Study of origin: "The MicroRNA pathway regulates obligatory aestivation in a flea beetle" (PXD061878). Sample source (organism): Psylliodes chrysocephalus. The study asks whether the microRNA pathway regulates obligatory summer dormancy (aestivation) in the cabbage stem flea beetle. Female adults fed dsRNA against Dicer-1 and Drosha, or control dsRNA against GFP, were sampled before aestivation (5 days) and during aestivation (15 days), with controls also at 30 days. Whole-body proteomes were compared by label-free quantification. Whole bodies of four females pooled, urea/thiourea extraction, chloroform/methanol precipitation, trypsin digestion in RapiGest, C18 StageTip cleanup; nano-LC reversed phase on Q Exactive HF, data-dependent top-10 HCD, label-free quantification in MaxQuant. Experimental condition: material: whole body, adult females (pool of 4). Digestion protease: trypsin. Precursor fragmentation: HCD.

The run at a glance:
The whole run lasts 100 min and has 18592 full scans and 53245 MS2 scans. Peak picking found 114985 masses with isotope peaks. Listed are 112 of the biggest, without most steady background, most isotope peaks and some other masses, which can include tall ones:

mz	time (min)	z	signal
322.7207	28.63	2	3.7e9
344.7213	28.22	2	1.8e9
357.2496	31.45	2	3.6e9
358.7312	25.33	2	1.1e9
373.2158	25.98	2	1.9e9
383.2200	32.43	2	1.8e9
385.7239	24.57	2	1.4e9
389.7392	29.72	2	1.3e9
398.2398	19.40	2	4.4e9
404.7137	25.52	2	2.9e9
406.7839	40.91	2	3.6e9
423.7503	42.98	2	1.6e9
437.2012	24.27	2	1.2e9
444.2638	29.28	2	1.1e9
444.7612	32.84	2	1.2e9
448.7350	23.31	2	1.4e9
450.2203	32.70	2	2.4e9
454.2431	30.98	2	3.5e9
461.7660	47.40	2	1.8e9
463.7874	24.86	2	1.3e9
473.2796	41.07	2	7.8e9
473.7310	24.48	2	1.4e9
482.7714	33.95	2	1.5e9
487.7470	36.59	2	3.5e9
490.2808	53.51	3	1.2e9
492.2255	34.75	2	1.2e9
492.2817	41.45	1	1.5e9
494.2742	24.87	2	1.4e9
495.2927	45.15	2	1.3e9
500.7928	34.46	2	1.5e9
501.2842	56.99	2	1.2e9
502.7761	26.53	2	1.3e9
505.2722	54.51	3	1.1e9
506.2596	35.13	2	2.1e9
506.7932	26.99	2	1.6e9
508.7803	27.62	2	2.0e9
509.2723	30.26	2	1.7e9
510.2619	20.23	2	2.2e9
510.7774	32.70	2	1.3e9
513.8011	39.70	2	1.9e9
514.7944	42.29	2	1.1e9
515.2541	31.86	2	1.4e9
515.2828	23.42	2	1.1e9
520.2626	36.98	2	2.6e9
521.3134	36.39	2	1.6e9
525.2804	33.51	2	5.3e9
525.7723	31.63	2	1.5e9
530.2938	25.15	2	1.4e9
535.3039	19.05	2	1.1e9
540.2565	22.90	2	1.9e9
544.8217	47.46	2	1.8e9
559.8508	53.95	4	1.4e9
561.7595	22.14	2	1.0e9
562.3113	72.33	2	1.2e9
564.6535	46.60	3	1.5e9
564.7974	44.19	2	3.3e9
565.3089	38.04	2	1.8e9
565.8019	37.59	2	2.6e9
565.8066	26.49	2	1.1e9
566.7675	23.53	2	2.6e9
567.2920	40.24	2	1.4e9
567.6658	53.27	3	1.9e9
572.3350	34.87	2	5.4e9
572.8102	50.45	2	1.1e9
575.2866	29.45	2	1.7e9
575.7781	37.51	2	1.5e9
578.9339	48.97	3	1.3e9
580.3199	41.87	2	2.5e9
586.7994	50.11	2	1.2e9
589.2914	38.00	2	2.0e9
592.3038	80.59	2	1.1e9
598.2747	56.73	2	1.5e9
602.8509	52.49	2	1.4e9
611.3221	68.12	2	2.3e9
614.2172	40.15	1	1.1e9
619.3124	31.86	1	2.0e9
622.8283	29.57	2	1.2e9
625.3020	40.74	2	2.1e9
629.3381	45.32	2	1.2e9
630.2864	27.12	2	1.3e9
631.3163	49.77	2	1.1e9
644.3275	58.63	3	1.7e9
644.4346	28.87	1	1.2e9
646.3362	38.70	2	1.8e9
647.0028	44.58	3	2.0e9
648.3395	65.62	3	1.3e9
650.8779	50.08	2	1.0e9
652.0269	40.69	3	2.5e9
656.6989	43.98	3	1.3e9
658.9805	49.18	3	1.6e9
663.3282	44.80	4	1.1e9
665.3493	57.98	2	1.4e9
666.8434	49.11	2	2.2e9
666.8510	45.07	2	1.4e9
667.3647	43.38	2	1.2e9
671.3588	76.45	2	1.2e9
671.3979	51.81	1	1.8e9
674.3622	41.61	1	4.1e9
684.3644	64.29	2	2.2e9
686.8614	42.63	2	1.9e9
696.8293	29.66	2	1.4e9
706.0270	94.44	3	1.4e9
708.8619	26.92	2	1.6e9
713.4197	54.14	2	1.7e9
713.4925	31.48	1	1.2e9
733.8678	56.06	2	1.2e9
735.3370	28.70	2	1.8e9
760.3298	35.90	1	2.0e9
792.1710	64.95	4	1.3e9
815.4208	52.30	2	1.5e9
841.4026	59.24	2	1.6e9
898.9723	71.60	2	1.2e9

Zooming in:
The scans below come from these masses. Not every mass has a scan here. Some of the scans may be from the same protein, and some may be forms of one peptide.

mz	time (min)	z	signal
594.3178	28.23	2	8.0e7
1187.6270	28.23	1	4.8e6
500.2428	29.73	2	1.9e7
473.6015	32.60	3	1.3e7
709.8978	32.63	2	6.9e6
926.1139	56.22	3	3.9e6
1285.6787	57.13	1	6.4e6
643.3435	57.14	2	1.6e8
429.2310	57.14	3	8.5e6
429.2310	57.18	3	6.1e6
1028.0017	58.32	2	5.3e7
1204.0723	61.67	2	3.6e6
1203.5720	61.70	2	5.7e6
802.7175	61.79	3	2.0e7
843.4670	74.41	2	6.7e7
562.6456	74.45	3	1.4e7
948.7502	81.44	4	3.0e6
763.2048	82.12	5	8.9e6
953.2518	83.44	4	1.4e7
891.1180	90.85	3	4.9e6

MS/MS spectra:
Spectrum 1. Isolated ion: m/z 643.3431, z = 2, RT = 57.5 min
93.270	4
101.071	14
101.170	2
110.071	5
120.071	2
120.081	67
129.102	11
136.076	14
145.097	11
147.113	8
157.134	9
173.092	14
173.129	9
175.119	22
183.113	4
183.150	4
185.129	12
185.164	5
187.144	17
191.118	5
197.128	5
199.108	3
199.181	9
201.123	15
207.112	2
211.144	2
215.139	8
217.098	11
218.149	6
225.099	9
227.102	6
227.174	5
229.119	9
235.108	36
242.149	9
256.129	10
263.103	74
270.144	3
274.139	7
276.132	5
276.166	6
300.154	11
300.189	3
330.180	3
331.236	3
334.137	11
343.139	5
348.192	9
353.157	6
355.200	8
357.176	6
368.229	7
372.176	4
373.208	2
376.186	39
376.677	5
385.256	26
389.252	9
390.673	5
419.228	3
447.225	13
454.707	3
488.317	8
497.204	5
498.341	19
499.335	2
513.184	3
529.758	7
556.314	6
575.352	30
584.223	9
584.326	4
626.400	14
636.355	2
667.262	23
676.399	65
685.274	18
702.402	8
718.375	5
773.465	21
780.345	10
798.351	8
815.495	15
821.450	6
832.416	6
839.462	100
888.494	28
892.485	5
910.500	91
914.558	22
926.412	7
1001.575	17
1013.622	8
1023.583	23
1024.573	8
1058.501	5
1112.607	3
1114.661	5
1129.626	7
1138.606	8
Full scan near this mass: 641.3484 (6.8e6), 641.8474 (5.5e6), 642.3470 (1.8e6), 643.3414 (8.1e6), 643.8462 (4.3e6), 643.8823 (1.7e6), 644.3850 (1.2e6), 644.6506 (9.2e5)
Potential peptides:
- FDIAYTSVLTR	confident, 99%
Annotation: imm F 120.081; imm Y 136.076; internal IA-CO 157.134; y1+ 175.119; internal IA 185.129; internal LT-CO 187.144; internal LT-H2O 197.128; internal DI-CO 201.123; internal LT 215.139; internal DI 229.119; a2+ 235.108; b2+ 263.103; y2+ 276.166; internal DIA 300.154; internal SVL 300.189; a3+ 348.192; b3+ 376.186; y3+ 389.252; a4+ 419.228; b4+ 447.225; y4+ 488.317; y5+ 575.352; y6+ 676.399; y7-H2O+ 821.450; y7+ 839.462; y8-H2O+ 892.485; y8+ 910.500; y9+ 1023.583; y10+ 1138.606

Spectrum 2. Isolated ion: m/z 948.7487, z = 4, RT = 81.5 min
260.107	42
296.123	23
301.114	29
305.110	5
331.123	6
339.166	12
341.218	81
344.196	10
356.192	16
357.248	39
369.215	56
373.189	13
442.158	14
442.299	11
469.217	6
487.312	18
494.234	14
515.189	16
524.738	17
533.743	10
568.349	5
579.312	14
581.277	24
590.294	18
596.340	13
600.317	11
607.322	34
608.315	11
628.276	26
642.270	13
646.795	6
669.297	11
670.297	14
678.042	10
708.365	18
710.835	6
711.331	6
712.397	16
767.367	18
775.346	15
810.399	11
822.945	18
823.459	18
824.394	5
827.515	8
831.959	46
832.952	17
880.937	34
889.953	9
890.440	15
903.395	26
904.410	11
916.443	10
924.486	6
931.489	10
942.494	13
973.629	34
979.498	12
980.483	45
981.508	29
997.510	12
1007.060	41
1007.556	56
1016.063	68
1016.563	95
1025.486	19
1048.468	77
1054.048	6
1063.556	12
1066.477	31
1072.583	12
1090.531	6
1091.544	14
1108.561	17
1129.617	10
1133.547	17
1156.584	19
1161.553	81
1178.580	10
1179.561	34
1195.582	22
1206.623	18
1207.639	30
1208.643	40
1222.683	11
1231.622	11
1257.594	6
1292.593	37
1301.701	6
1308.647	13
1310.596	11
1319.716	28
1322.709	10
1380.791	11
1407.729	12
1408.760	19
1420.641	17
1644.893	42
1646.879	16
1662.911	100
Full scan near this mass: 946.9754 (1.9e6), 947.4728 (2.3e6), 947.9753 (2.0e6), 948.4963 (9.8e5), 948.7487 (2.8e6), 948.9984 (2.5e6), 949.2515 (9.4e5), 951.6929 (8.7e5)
Potential peptides:
- HLDQLTDDQIMQ[Ammonia-loss]LNLPTGIPFVYTLDDNLKPIK	doubtful, 25%
- HLDQLTDDQIMQLN[Ammonia-loss]LPTGIPFVYTLDDNLKPIK	doubtful, 15%
- none of these	tentative, 60%
Annotation for the first candidate: internal Q[Ammonia-loss]LN 339.166; internal LNL 341.218; internal PFV 344.196; y3+ 357.248; internal LPTG 369.215; internal QIM 373.189; b4+ 494.234; b9-H2O++ 524.738; b9++ 533.743; b10-H2O++ 581.277; b10++ 590.294; b5+ 607.322; b11-H2O++ 646.795; b6+ 708.365; b12++ 711.331; y14-H2O++ 822.945; y14-NH3++ 823.459; y14++ 831.959; b17++ 980.483; y18-H2O++ 1007.060; y18-NH3++ 1007.556; y18++ 1016.063; y18++ 13C 1016.563; b9-H2O+ 1048.468; b9+ 1066.477; y19++ 1072.583; y20++ 1129.617; b10-H2O+ 1161.553; b21-H2O++ 1178.580; b10+ 1179.561; b11-H2O+ 1292.593; y11-H2O+ 1301.701; b11+ 1310.596; y11+ 1319.716; y14-H2O+ 1644.893; y14+ 1662.911

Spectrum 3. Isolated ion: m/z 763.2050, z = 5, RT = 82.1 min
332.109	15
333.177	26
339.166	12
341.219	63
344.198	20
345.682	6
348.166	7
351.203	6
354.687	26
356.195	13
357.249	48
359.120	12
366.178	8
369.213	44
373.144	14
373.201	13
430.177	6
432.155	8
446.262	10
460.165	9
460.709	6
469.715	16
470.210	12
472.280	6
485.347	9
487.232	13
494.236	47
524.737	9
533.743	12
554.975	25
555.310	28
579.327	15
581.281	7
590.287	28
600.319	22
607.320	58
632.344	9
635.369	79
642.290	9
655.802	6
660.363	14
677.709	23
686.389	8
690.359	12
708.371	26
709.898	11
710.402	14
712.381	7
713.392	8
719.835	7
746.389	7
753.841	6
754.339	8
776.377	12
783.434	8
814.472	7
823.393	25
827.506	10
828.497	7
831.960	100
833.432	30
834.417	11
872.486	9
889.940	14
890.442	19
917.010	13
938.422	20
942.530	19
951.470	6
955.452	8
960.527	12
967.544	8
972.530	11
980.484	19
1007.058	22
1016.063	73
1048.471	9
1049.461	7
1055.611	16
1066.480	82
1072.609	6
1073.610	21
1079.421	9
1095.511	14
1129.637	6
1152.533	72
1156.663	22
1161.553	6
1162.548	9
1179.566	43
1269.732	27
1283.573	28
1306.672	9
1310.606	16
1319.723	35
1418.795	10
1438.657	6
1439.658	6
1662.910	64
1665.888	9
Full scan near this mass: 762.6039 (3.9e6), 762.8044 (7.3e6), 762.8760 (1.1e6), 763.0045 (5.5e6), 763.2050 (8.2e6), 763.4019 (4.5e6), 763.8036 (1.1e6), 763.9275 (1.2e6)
Potential peptides:
- HLDQLTDDQIMQLNLPTGIPFVYTLDDNLKPIK as its M+3 isotope	confident, 99%
Annotation: internal TDD 332.109; internal LNL 341.219; internal PFV 344.198; b6-H2O++ 345.682; b3-H2O+ 348.166; b6++ 354.687; internal QLN 356.195; y3+ 357.249; internal DDQ 359.120; b3+ 366.178; internal LPTG 369.213; internal TDDQ 460.165; b8-H2O++ 460.709; b8++ 469.715; y4+ 485.347; internal MQLN 487.232; b4+ 494.236; b9-H2O++ 524.737; b9++ 533.743; y14+++ 554.975; y14+++ 13C 555.310; a5+ 579.327; b10-H2O++ 581.281; b10++ 590.287; b5+ 607.320; b11++ 655.802; y11++ 660.363; y18+++ 677.709; b6-H2O+ 690.359; b6+ 708.371; y12++ 709.898; y12++ 13C 710.402; b12++ 719.835; b13++ 776.377; y13++ 783.434; b7+ 823.393; y7+ 827.506; y14++ 831.960; b15++ 889.940; b15++ 13C 890.442; y16++ 917.010; b8+ 938.422; y8+ 942.530; y17++ 967.544; b17-NH3++ 980.484; y18-H2O++ 1007.058; y18++ 1016.063; b9-H2O+ 1048.471; b9-NH3+ 1049.461; y9+ 1055.611; b9+ 1066.480; y19++ 1072.609; y20++ 1129.637; y10+ 1156.663; b10-H2O+ 1161.553; b10-NH3+ 1162.548; b10+ 1179.566; b11+ 1310.606; y11+ 1319.723; y12+ 1418.795; b12+ 1438.657; b12+ 13C 1439.658; y14+ 1662.910

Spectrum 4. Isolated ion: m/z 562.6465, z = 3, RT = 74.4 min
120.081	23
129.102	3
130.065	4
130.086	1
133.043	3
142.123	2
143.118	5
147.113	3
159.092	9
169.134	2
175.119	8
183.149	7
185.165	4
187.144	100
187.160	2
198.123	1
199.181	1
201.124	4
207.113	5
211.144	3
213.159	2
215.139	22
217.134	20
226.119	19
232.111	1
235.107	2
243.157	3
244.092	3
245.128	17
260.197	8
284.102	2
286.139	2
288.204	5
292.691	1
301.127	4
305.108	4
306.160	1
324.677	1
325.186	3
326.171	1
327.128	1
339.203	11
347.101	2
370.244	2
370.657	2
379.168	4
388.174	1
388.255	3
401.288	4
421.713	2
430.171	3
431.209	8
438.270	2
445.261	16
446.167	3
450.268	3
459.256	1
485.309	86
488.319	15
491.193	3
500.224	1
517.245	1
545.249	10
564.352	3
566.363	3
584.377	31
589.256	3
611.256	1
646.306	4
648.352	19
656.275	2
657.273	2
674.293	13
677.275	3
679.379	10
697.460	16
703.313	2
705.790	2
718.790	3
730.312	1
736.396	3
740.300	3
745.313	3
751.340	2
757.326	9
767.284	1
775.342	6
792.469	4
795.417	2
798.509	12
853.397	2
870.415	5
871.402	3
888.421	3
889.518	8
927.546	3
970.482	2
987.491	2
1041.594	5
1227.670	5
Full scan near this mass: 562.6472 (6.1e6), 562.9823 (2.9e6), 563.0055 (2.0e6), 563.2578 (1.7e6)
Potential peptides:
- TLPFWNETIVPQIK	confident, 99%
Annotation: imm F 120.081; y1-H2O+ 129.102; y1-NH3+ 130.086; y1+ 147.113; imm W 159.092; internal LP-CO 183.149; internal IV-CO 185.165; a2+ 187.144; internal PQ-CO 198.123; internal LP 211.144; internal IV 213.159; b2+ 215.139; internal PF-CO 217.134; internal PQ 226.119; y4++ 243.157; internal NE 244.092; internal PF 245.128; y2+ 260.197; y5++ 292.691; internal WN 301.127; internal VPQ 325.186; internal PQI 339.203; y3-H2O+ 370.244; y3+ 388.255; internal WNE 430.171; internal PFW 431.209; internal IVPQ 438.270; b4+ 459.256; y4+ 485.309; internal PFWN 545.249; y5+ 584.377; internal PFWNE 674.293; y6+ 697.460; y12++ 736.396; internal PFWNET 775.342; y7+ 798.509; b7-H2O+ 870.415; b7-NH3+ 871.402; b7+ 888.421; y8+ 927.546; y9+ 1041.594; y10+ 1227.670

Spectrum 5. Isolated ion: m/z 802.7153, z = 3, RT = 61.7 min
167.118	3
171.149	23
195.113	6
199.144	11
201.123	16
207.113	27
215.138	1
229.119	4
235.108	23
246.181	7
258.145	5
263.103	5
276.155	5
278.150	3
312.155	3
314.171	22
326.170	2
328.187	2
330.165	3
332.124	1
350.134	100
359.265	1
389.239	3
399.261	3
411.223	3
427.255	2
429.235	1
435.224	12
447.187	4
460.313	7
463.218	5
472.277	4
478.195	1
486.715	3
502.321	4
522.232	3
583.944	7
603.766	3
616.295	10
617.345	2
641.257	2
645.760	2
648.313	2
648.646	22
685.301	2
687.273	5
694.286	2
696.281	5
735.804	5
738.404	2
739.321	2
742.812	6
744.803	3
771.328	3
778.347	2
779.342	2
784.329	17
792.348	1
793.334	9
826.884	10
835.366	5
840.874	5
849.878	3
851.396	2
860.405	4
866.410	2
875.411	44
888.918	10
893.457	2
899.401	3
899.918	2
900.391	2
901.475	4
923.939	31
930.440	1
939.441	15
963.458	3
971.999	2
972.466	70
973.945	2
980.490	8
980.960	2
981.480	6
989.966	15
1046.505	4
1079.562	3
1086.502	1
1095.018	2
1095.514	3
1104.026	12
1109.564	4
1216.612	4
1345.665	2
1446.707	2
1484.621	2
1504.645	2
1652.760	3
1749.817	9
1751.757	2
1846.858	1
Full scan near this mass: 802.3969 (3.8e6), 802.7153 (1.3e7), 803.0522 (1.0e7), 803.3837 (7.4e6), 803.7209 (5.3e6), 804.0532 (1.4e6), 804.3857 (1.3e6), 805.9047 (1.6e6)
Potential peptides:
- SFDIPPPPMEADHAYYDTIVK	confident, 99%
Annotation: internal PP-CO 167.118; internal PP 195.113; internal DI-CO 201.123; a2+ 207.113; internal TI 215.138; internal DI 229.119; b2+ 235.108; y2+ 246.181; internal FD 263.103; internal DTI-H2O 312.155; internal DIP 326.170; internal DTI 330.165; b3-H2O+ 332.124; b3+ 350.134; y3+ 359.265; internal DTIV 429.235; a4+ 435.224; y4+ 460.313; b4+ 463.218; internal PPMEAD 641.257; y11++ 648.313; y6+ 738.404; y14++ 826.884; y15-H2O++ 866.410; y15++ 875.411; y7+ 901.475; y16++ 923.939; y17-H2O++ 963.458; y17++ 972.466; y9+ 1109.564; y14+ 1652.760; y15+ 1749.817; y16+ 1846.858
Likely interfering peptide: VVDLTTGGSETEHVSFEDLLEK/3 at m/z 802.39, with b2+ 199.144; y2+ 276.155; b3+ 314.171; y3+ 389.239; b4+ 427.255; y4+ 502.321; y7+ 893.457; y8+ 980.490; y9+ 1079.562; y11+ 1345.665; y12+ 1446.707

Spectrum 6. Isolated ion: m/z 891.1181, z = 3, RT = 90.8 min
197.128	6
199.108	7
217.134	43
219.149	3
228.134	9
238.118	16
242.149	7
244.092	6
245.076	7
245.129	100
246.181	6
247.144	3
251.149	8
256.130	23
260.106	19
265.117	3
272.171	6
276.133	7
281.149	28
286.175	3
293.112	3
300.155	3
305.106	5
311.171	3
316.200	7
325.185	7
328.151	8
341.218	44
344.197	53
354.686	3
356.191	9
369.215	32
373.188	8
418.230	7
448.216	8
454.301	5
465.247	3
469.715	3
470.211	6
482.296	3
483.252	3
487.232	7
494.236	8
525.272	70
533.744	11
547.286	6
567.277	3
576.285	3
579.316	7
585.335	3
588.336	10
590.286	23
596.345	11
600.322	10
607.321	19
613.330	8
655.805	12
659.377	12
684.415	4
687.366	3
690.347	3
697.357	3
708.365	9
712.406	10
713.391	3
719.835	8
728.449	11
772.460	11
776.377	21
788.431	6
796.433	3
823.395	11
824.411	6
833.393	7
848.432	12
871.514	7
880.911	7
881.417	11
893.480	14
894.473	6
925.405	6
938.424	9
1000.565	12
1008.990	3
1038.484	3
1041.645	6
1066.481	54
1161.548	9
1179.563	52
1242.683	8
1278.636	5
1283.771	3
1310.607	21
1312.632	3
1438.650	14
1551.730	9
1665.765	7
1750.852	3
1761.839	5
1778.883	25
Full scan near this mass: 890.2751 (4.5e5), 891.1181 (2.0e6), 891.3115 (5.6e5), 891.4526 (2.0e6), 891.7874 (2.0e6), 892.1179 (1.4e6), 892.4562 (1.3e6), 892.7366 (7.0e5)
Potential peptides:
- HLDQLTDDQIMQLNLPTGIPFVY	confident, 99%
Annotation: internal PT 199.108; internal PF-CO 217.134; internal FV-CO 219.149; internal LN 228.134; internal PTG-H2O 238.118; internal QL 242.149; internal DQ 244.092; internal PF 245.129; internal FV 247.144; b2+ 251.149; internal PTG 256.130; internal MQ 260.106; y2+ 281.149; internal NLP 325.185; internal LNL 341.218; internal PFV 344.197; b6++ 354.686; internal QLN 356.191; internal LPTG 369.215; internal QIM 373.188; b8++ 469.715; internal MQLN 487.232; b4+ 494.236; y4+ 525.272; b9++ 533.744; b10++ 590.286; b5+ 607.321; internal PTGIPF 613.330; b11++ 655.805; b6-H2O+ 690.347; b6+ 708.365; b12++ 719.835; b13++ 776.377; y7+ 796.433; b7+ 823.395; b14++ 833.393; b15-NH3++ 881.417; y8+ 893.480; b8+ 938.424; b18-NH3++ 1008.990; a9+ 1038.484; b9+ 1066.481; b10-H2O+ 1161.548; b10+ 1179.563; b11+ 1310.607; b12+ 1438.650; b13+ 1551.730; b15-NH3+ 1761.839; b15+ 1778.883

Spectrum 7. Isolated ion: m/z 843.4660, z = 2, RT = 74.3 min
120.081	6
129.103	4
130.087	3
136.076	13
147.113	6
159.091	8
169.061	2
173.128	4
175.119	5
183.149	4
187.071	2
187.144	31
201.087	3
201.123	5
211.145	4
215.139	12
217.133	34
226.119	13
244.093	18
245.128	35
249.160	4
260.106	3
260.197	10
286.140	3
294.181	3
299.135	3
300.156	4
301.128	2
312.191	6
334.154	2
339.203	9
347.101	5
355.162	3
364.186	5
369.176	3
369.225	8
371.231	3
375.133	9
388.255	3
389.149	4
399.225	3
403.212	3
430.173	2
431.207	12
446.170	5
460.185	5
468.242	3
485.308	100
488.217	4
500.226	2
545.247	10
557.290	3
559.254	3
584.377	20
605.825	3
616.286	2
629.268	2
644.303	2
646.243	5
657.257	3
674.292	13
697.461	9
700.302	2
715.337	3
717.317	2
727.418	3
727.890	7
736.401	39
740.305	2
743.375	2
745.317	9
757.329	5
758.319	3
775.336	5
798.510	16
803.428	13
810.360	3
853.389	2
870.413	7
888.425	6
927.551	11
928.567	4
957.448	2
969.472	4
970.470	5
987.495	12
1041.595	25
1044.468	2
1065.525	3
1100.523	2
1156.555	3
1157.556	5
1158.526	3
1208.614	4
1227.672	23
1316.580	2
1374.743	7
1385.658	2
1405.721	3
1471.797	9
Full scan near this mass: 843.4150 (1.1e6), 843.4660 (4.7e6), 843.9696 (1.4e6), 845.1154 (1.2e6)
The same neutral mass as scan 4, in a different charge state and at about the same time. The peaks in common include scan 4's y4+, y5+, y6+, y7+, y8+, y9+, y10+ and y12++.
Potential peptides:
- TLPFWNETIVPQIK	confident, 99%
Annotation: imm F 120.081; y1-H2O+ 129.103; y1-NH3+ 130.087; y1+ 147.113; imm W 159.091; internal LP-CO 183.149; a2+ 187.144; internal LP 211.145; b2+ 215.139; internal PF-CO 217.133; internal PQ 226.119; internal NE 244.093; internal PF 245.128; y2+ 260.197; b3-H2O+ 294.181; internal WN 301.128; b3+ 312.191; internal FW 334.154; internal PQI 339.203; y3-NH3+ 371.231; y3+ 388.255; internal WNE 430.173; internal PFW 431.207; y4+ 485.308; internal PFWN 545.247; y5+ 584.377; y10-NH3++ 605.825; internal PFWNE 674.292; y6+ 697.461; y12-NH3++ 727.890; y12++ 736.401; internal PFWNET 775.336; y7+ 798.510; b7-H2O+ 870.413; b7+ 888.425; y8+ 927.551; y9+ 1041.595; y10+ 1227.672; y11+ 1374.743; y12+ 1471.797

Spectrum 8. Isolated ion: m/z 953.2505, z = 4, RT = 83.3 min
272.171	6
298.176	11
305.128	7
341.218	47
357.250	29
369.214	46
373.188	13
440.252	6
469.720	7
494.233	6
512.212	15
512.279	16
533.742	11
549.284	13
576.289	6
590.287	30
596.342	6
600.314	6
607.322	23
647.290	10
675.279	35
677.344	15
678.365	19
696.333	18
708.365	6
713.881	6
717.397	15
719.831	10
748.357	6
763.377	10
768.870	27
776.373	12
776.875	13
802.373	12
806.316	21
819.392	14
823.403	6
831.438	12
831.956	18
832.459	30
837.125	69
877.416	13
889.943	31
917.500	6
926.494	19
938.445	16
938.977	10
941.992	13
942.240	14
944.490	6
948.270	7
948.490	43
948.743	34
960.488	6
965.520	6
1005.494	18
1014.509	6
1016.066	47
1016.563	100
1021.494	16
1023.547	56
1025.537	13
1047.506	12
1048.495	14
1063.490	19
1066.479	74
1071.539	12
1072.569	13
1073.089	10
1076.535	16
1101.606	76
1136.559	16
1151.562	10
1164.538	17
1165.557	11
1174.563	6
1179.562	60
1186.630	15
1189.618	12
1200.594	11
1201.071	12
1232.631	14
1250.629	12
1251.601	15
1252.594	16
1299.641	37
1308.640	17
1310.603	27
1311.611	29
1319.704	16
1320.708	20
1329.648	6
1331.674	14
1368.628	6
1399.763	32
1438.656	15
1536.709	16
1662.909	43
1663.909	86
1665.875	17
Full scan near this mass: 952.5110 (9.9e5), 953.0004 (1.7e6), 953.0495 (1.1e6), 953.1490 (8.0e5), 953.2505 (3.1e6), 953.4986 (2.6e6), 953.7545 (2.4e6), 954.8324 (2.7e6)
Potential peptides:
- HLDQLTDDQIMQLNLPTGIPFVYTLDDN[Deamidated]LKPIK	tentative, 40%
- HLDQLTDDQIMQLNLPTGIPFVYTLDDNLKPIK as its M+1 isotope	tentative, 40%
- none of these	doubtful, 20%
Annotation for the first candidate: internal LNL 341.218; y3+ 357.250; internal LPTG 369.214; internal QIM 373.188; b8++ 469.720; b4+ 494.233; b9++ 533.742; b10++ 590.287; b5+ 607.322; b11-NH3++ 647.290; b6+ 708.365; b12++ 719.831; b13++ 776.373; b13++ 13C 776.875; b7+ 823.403; y14++ 832.459; b15++ 889.943; y16++ 917.500; y8-NH3+ 926.494; p-H2O++++ 948.743; y18++ 1016.563; b9+ 1066.479; y19++ 1073.089; a10+ 1151.562; b10+ 1179.562; b11+ 1310.603; b11+ 13C 1311.611; y11+ 1320.708; b12+ 1438.656; y14+ 1663.909

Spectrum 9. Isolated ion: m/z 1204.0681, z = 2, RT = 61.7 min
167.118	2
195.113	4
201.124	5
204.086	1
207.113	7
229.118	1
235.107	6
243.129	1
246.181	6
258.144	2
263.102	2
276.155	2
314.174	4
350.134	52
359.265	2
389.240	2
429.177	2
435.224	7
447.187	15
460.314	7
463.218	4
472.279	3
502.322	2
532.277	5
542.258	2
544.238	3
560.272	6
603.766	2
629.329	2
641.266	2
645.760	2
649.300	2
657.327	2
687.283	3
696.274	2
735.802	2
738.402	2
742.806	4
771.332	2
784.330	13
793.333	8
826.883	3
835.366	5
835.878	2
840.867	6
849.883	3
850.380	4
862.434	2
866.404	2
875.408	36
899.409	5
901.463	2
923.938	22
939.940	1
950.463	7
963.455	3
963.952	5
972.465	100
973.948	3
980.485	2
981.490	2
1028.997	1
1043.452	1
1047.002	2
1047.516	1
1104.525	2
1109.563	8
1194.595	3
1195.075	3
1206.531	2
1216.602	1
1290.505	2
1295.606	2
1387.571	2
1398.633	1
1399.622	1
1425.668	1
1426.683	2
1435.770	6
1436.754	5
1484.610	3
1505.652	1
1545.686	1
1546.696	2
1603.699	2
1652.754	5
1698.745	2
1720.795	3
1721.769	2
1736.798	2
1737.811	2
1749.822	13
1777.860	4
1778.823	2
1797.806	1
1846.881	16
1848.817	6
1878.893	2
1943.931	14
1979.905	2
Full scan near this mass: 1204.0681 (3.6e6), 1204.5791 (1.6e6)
Potential peptides:
- SFDIPPPPMEADHAYYDTIVK as its M+1 isotope	confident, 99%
Annotation: internal PP-CO 167.118; internal PP 195.113; internal DI-CO 201.124; a2+ 207.113; internal DI 229.118; b2+ 235.107; y2+ 246.181; internal FD 263.102; b3+ 350.134; y3+ 359.265; internal PMEA 429.177; a4+ 435.224; y4+ 460.314; b4+ 463.218; a5+ 532.277; b5-H2O+ 542.258; b5+ 560.272; a6+ 629.329; internal PPPPME 649.300; b6+ 657.327; y6+ 738.402; y14++ 826.883; y15-H2O++ 866.404; y15++ 875.408; y7+ 901.463; y16++ 923.938; y17-H2O++ 963.455; y17-NH3++ 963.952; y17++ 972.465; y18++ 1028.997; y9+ 1109.563; y11+ 1295.606; b14+ 1505.652; y14+ 1652.754; y15+ 1749.822; y16+ 1846.881; y17+ 1943.931

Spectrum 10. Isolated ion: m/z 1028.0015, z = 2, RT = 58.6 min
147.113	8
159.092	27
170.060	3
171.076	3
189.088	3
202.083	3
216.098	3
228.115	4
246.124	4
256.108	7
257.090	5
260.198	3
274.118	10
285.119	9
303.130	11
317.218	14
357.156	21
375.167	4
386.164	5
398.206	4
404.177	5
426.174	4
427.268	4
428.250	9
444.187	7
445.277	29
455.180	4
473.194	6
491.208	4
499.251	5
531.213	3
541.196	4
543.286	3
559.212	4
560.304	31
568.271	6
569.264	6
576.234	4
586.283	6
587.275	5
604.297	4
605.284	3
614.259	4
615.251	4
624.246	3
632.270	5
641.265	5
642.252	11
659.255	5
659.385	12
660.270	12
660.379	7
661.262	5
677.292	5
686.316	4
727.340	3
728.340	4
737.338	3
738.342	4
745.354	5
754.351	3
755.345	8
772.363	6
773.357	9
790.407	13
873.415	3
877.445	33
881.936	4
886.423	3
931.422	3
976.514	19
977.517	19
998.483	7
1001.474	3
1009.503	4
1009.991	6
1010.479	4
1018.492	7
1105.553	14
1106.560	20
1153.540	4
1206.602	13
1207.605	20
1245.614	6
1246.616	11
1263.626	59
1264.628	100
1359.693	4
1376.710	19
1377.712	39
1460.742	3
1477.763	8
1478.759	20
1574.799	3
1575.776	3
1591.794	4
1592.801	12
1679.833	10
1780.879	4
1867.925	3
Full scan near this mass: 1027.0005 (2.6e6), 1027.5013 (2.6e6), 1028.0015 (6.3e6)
Potential peptides: unassigned
Some peaks fit a peptide that may have been co-isolated: WSTSNTLGTEVSMVDQGLK/2 at m/z 1027.00, with y1+ 147.113; y2+ 260.198; b2+ 274.118; y3+ 317.218; b3+ 375.167; y4+ 445.277; y5+ 560.304; b6+ 677.292; y7+ 790.407; y8+ 877.445; y9+ 976.514; y10+ 1105.553; y11+ 1206.602; y12+ 1263.626; y13+ 1376.710; y14+ 1477.763; y15+ 1591.794

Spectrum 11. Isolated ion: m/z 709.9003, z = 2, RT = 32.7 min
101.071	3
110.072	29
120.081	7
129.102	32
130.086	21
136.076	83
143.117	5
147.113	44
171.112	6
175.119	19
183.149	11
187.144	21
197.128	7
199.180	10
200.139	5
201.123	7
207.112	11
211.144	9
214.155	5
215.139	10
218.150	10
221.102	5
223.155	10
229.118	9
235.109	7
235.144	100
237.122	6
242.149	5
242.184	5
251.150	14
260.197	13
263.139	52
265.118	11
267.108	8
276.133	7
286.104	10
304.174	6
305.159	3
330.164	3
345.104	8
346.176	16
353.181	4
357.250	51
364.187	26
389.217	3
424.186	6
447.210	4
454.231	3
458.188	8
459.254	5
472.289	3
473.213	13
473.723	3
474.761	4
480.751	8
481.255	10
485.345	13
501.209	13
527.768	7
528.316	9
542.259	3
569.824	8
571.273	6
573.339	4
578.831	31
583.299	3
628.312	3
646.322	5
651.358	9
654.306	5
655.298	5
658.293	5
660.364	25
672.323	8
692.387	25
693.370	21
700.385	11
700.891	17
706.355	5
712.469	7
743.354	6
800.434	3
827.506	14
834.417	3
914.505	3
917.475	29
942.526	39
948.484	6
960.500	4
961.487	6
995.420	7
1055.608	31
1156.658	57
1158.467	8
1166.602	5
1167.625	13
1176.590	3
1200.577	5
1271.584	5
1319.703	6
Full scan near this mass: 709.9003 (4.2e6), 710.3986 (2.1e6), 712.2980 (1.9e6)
Potential peptides:
- VYTLDDNLKPIK	confident, 99%
Annotation: y1-H2O+ 129.102; y1-NH3+ 130.086; imm Y 136.076; y1+ 147.113; internal PI-CO 183.149; internal TL-CO 187.144; internal TL-H2O 197.128; internal LD-CO 201.123; internal PI 211.144; internal TL 215.139; internal LD 229.118; a2+ 235.144; internal YT-CO 237.122; y2-H2O+ 242.184; y2+ 260.197; b2+ 263.139; internal YT 265.118; internal TLD 330.164; internal DDN 345.104; b3-H2O+ 346.176; y3+ 357.250; b3+ 364.187; internal LDDN 458.188; y4+ 485.345; y10-H2O++ 569.824; y10++ 578.831; y11-H2O++ 651.358; y11++ 660.364; p-H2O++ 700.891; y6+ 712.469; y7+ 827.506; y8+ 942.526; y9+ 1055.608; y10+ 1156.658

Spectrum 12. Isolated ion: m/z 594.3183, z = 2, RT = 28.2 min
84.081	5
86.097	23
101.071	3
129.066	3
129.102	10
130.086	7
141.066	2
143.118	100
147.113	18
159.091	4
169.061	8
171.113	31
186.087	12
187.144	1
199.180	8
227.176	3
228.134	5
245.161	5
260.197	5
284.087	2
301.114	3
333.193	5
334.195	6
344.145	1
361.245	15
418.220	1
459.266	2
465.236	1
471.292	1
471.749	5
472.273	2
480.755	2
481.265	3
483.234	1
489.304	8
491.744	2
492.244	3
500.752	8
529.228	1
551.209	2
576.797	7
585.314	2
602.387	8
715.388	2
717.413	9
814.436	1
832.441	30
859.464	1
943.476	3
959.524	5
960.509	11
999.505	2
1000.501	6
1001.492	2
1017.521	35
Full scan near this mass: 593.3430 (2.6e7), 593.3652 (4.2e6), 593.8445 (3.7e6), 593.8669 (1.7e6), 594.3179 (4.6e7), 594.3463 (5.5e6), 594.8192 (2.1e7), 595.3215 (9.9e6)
Potential peptides:
- GIGQDDLQTIK	confident, 99%
Annotation: imm K-NH3 84.081; imm L/I 86.097; imm Q 101.071; y1-H2O+ 129.102; y1-NH3+ 130.086; a2+ 143.118; y1+ 147.113; b2+ 171.113; internal GQ 186.087; b3+ 228.134; y2+ 260.197; internal GQD 301.114; internal DDL 344.145; y3+ 361.245; y4-H2O+ 471.292; y8-H2O++ 471.749; y4-NH3+ 472.273; y8++ 480.755; y4+ 489.304; y9-NH3++ 500.752; p-H2O++ 585.314; y5+ 602.387; y6+ 717.413; y7-H2O+ 814.436; y7+ 832.441; y8-NH3+ 943.476; y9-H2O+ 999.505; y9-NH3+ 1000.501; y9+ 1017.521

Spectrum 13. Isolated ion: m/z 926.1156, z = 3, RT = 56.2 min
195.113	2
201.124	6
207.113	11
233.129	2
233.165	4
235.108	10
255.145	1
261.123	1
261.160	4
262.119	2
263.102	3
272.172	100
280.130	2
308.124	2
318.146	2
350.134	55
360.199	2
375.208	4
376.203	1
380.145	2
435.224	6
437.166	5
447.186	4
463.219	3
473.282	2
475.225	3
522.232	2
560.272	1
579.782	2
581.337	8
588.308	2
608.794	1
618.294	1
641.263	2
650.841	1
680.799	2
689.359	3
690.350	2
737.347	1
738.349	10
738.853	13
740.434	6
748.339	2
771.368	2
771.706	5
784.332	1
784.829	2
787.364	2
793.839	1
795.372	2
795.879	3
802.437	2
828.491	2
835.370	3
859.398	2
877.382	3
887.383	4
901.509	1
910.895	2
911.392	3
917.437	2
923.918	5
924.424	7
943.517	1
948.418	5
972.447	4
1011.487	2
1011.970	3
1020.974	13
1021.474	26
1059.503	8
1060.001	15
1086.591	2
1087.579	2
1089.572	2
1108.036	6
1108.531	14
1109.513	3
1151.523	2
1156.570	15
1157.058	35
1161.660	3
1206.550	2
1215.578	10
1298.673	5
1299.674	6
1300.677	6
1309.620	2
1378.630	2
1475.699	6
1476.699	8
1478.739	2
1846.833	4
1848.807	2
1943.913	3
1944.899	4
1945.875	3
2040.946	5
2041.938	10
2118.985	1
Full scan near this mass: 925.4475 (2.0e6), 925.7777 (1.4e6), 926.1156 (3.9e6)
Potential peptides:
- SFDIPPPPMEADHAYYDTIVKDPR as its M+2 isotope	fairly confident, 90%
Annotation: a2+ 207.113; b2+ 235.108; y2-NH3+ 255.145; y2+ 272.172; b3+ 350.134; internal YDT 380.145; a4+ 435.224; b4+ 463.219; b5+ 560.272; internal PPMEAD 641.263; y7+ 828.491; y8+ 943.517; y18++ 1059.503; y18++ 13C 1060.001; y19++ 1108.036; y19++ 13C 1108.531

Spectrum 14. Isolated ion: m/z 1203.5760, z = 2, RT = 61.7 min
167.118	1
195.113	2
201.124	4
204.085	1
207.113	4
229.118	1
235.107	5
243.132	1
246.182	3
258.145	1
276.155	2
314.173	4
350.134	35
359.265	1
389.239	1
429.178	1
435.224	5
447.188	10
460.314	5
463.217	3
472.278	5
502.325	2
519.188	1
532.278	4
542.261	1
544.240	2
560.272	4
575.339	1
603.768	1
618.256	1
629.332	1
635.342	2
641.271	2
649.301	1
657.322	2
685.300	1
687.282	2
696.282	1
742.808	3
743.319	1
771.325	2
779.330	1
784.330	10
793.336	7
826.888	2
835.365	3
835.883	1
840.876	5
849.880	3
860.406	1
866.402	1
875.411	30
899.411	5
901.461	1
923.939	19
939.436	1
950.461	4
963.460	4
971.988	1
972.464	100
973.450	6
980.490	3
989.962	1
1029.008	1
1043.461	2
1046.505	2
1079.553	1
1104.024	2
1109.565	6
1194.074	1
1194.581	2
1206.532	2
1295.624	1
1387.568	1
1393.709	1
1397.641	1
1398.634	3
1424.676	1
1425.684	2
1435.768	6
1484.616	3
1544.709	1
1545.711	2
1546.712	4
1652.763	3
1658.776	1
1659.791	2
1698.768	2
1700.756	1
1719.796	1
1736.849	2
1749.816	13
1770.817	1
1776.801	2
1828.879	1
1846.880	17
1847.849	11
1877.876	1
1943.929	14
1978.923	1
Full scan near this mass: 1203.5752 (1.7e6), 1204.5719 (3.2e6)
The same neutral mass as scan 5, at another charge and at about the same time. Recurring here: that scan's y9+, y14+, y14++, y15+, y15++, y16+, y16++ and y17++.
Potential peptides:
- SFDIPPPPMEADHAYYDTIVK	confident, 99%
Annotation: internal PP-CO 167.118; internal PP 195.113; internal DI-CO 201.124; a2+ 207.113; internal DI 229.118; b2+ 235.107; y2+ 246.182; b3+ 350.134; y3+ 359.265; internal PMEA 429.178; a4+ 435.224; y4+ 460.314; b4+ 463.217; a5+ 532.278; b5-H2O+ 542.261; b5+ 560.272; y5+ 575.339; a6+ 629.332; internal PPPPME 649.301; b6+ 657.322; y14++ 826.888; y15-H2O++ 866.402; y15++ 875.411; y7+ 901.461; y16++ 923.939; y17-H2O++ 963.460; y17++ 972.464; y18++ 1029.008; y9+ 1109.565; y11+ 1295.624; y12+ 1424.676; y12+ 13C 1425.684; y14+ 1652.763; y15+ 1749.816; y16-H2O+ 1828.879; y16+ 1846.880; y17+ 1943.929

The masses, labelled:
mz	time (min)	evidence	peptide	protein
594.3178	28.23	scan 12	GIGQDDLQTIK	Phosphoglycerate mutase (A0A9P0CMQ4)
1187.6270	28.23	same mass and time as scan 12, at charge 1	GIGQDDLQTIK	Phosphoglycerate mutase (A0A9P0CMQ4)
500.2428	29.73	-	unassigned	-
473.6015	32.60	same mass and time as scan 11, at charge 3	VYTLDDNLKPIK	Phosphoglycerate mutase (A0A9P0CMQ4)
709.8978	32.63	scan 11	VYTLDDNLKPIK	Phosphoglycerate mutase (A0A9P0CMQ4)
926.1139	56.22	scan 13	SFDIPPPPMEADHAYYDTIVKDPR as its M+2 isotope	Phosphoglycerate mutase (A0A9P0CMQ4)
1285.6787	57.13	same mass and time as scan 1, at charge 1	FDIAYTSVLTR	Phosphoglycerate mutase (A0A9P0CMQ4)
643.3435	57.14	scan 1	FDIAYTSVLTR	Phosphoglycerate mutase (A0A9P0CMQ4)
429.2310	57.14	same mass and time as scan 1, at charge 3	FDIAYTSVLTR	Phosphoglycerate mutase (A0A9P0CMQ4)
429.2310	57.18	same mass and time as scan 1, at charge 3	FDIAYTSVLTR	Phosphoglycerate mutase (A0A9P0CMQ4)
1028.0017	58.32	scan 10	unassigned	-
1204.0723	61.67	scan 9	SFDIPPPPMEADHAYYDTIVK as its M+1 isotope	Phosphoglycerate mutase (A0A9P0CMQ4)
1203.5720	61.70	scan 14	SFDIPPPPMEADHAYYDTIVK	Phosphoglycerate mutase (A0A9P0CMQ4)
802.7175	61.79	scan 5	SFDIPPPPMEADHAYYDTIVK	Phosphoglycerate mutase (A0A9P0CMQ4)
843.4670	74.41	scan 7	TLPFWNETIVPQIK	Phosphoglycerate mutase (A0A9P0CMQ4)
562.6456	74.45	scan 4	TLPFWNETIVPQIK	Phosphoglycerate mutase (A0A9P0CMQ4)
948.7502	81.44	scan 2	HLDQLTDDQIMQ[Ammonia-loss]LNLPTGIPFVYTLDDNLKPIK (only a guess)	Phosphoglycerate mutase (A0A9P0CMQ4), if the peptide is right
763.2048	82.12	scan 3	HLDQLTDDQIMQLNLPTGIPFVYTLDDNLKPIK as its M+3 isotope	Phosphoglycerate mutase (A0A9P0CMQ4)
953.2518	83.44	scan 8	HLDQLTDDQIMQLNLPTGIPFVYTLDDN[Deamidated]LKPIK (only a guess)	Phosphoglycerate mutase (A0A9P0CMQ4), if the peptide is right
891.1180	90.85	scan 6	HLDQLTDDQIMQLNLPTGIPFVY	Phosphoglycerate mutase (A0A9P0CMQ4)

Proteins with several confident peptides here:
- Scans 1, 3, 4, 5, 6, 7, 9, 11, 12, 13 and 14: 8 peptides of Phosphoglycerate mutase (PSYICH_LOCUS4495, A0A9P0CMQ4). These scans cover residues 85-95, 106-116, 151-174, 197-210 and 230-262 of its 287 residues. Scans 2 and 8 may belong here too.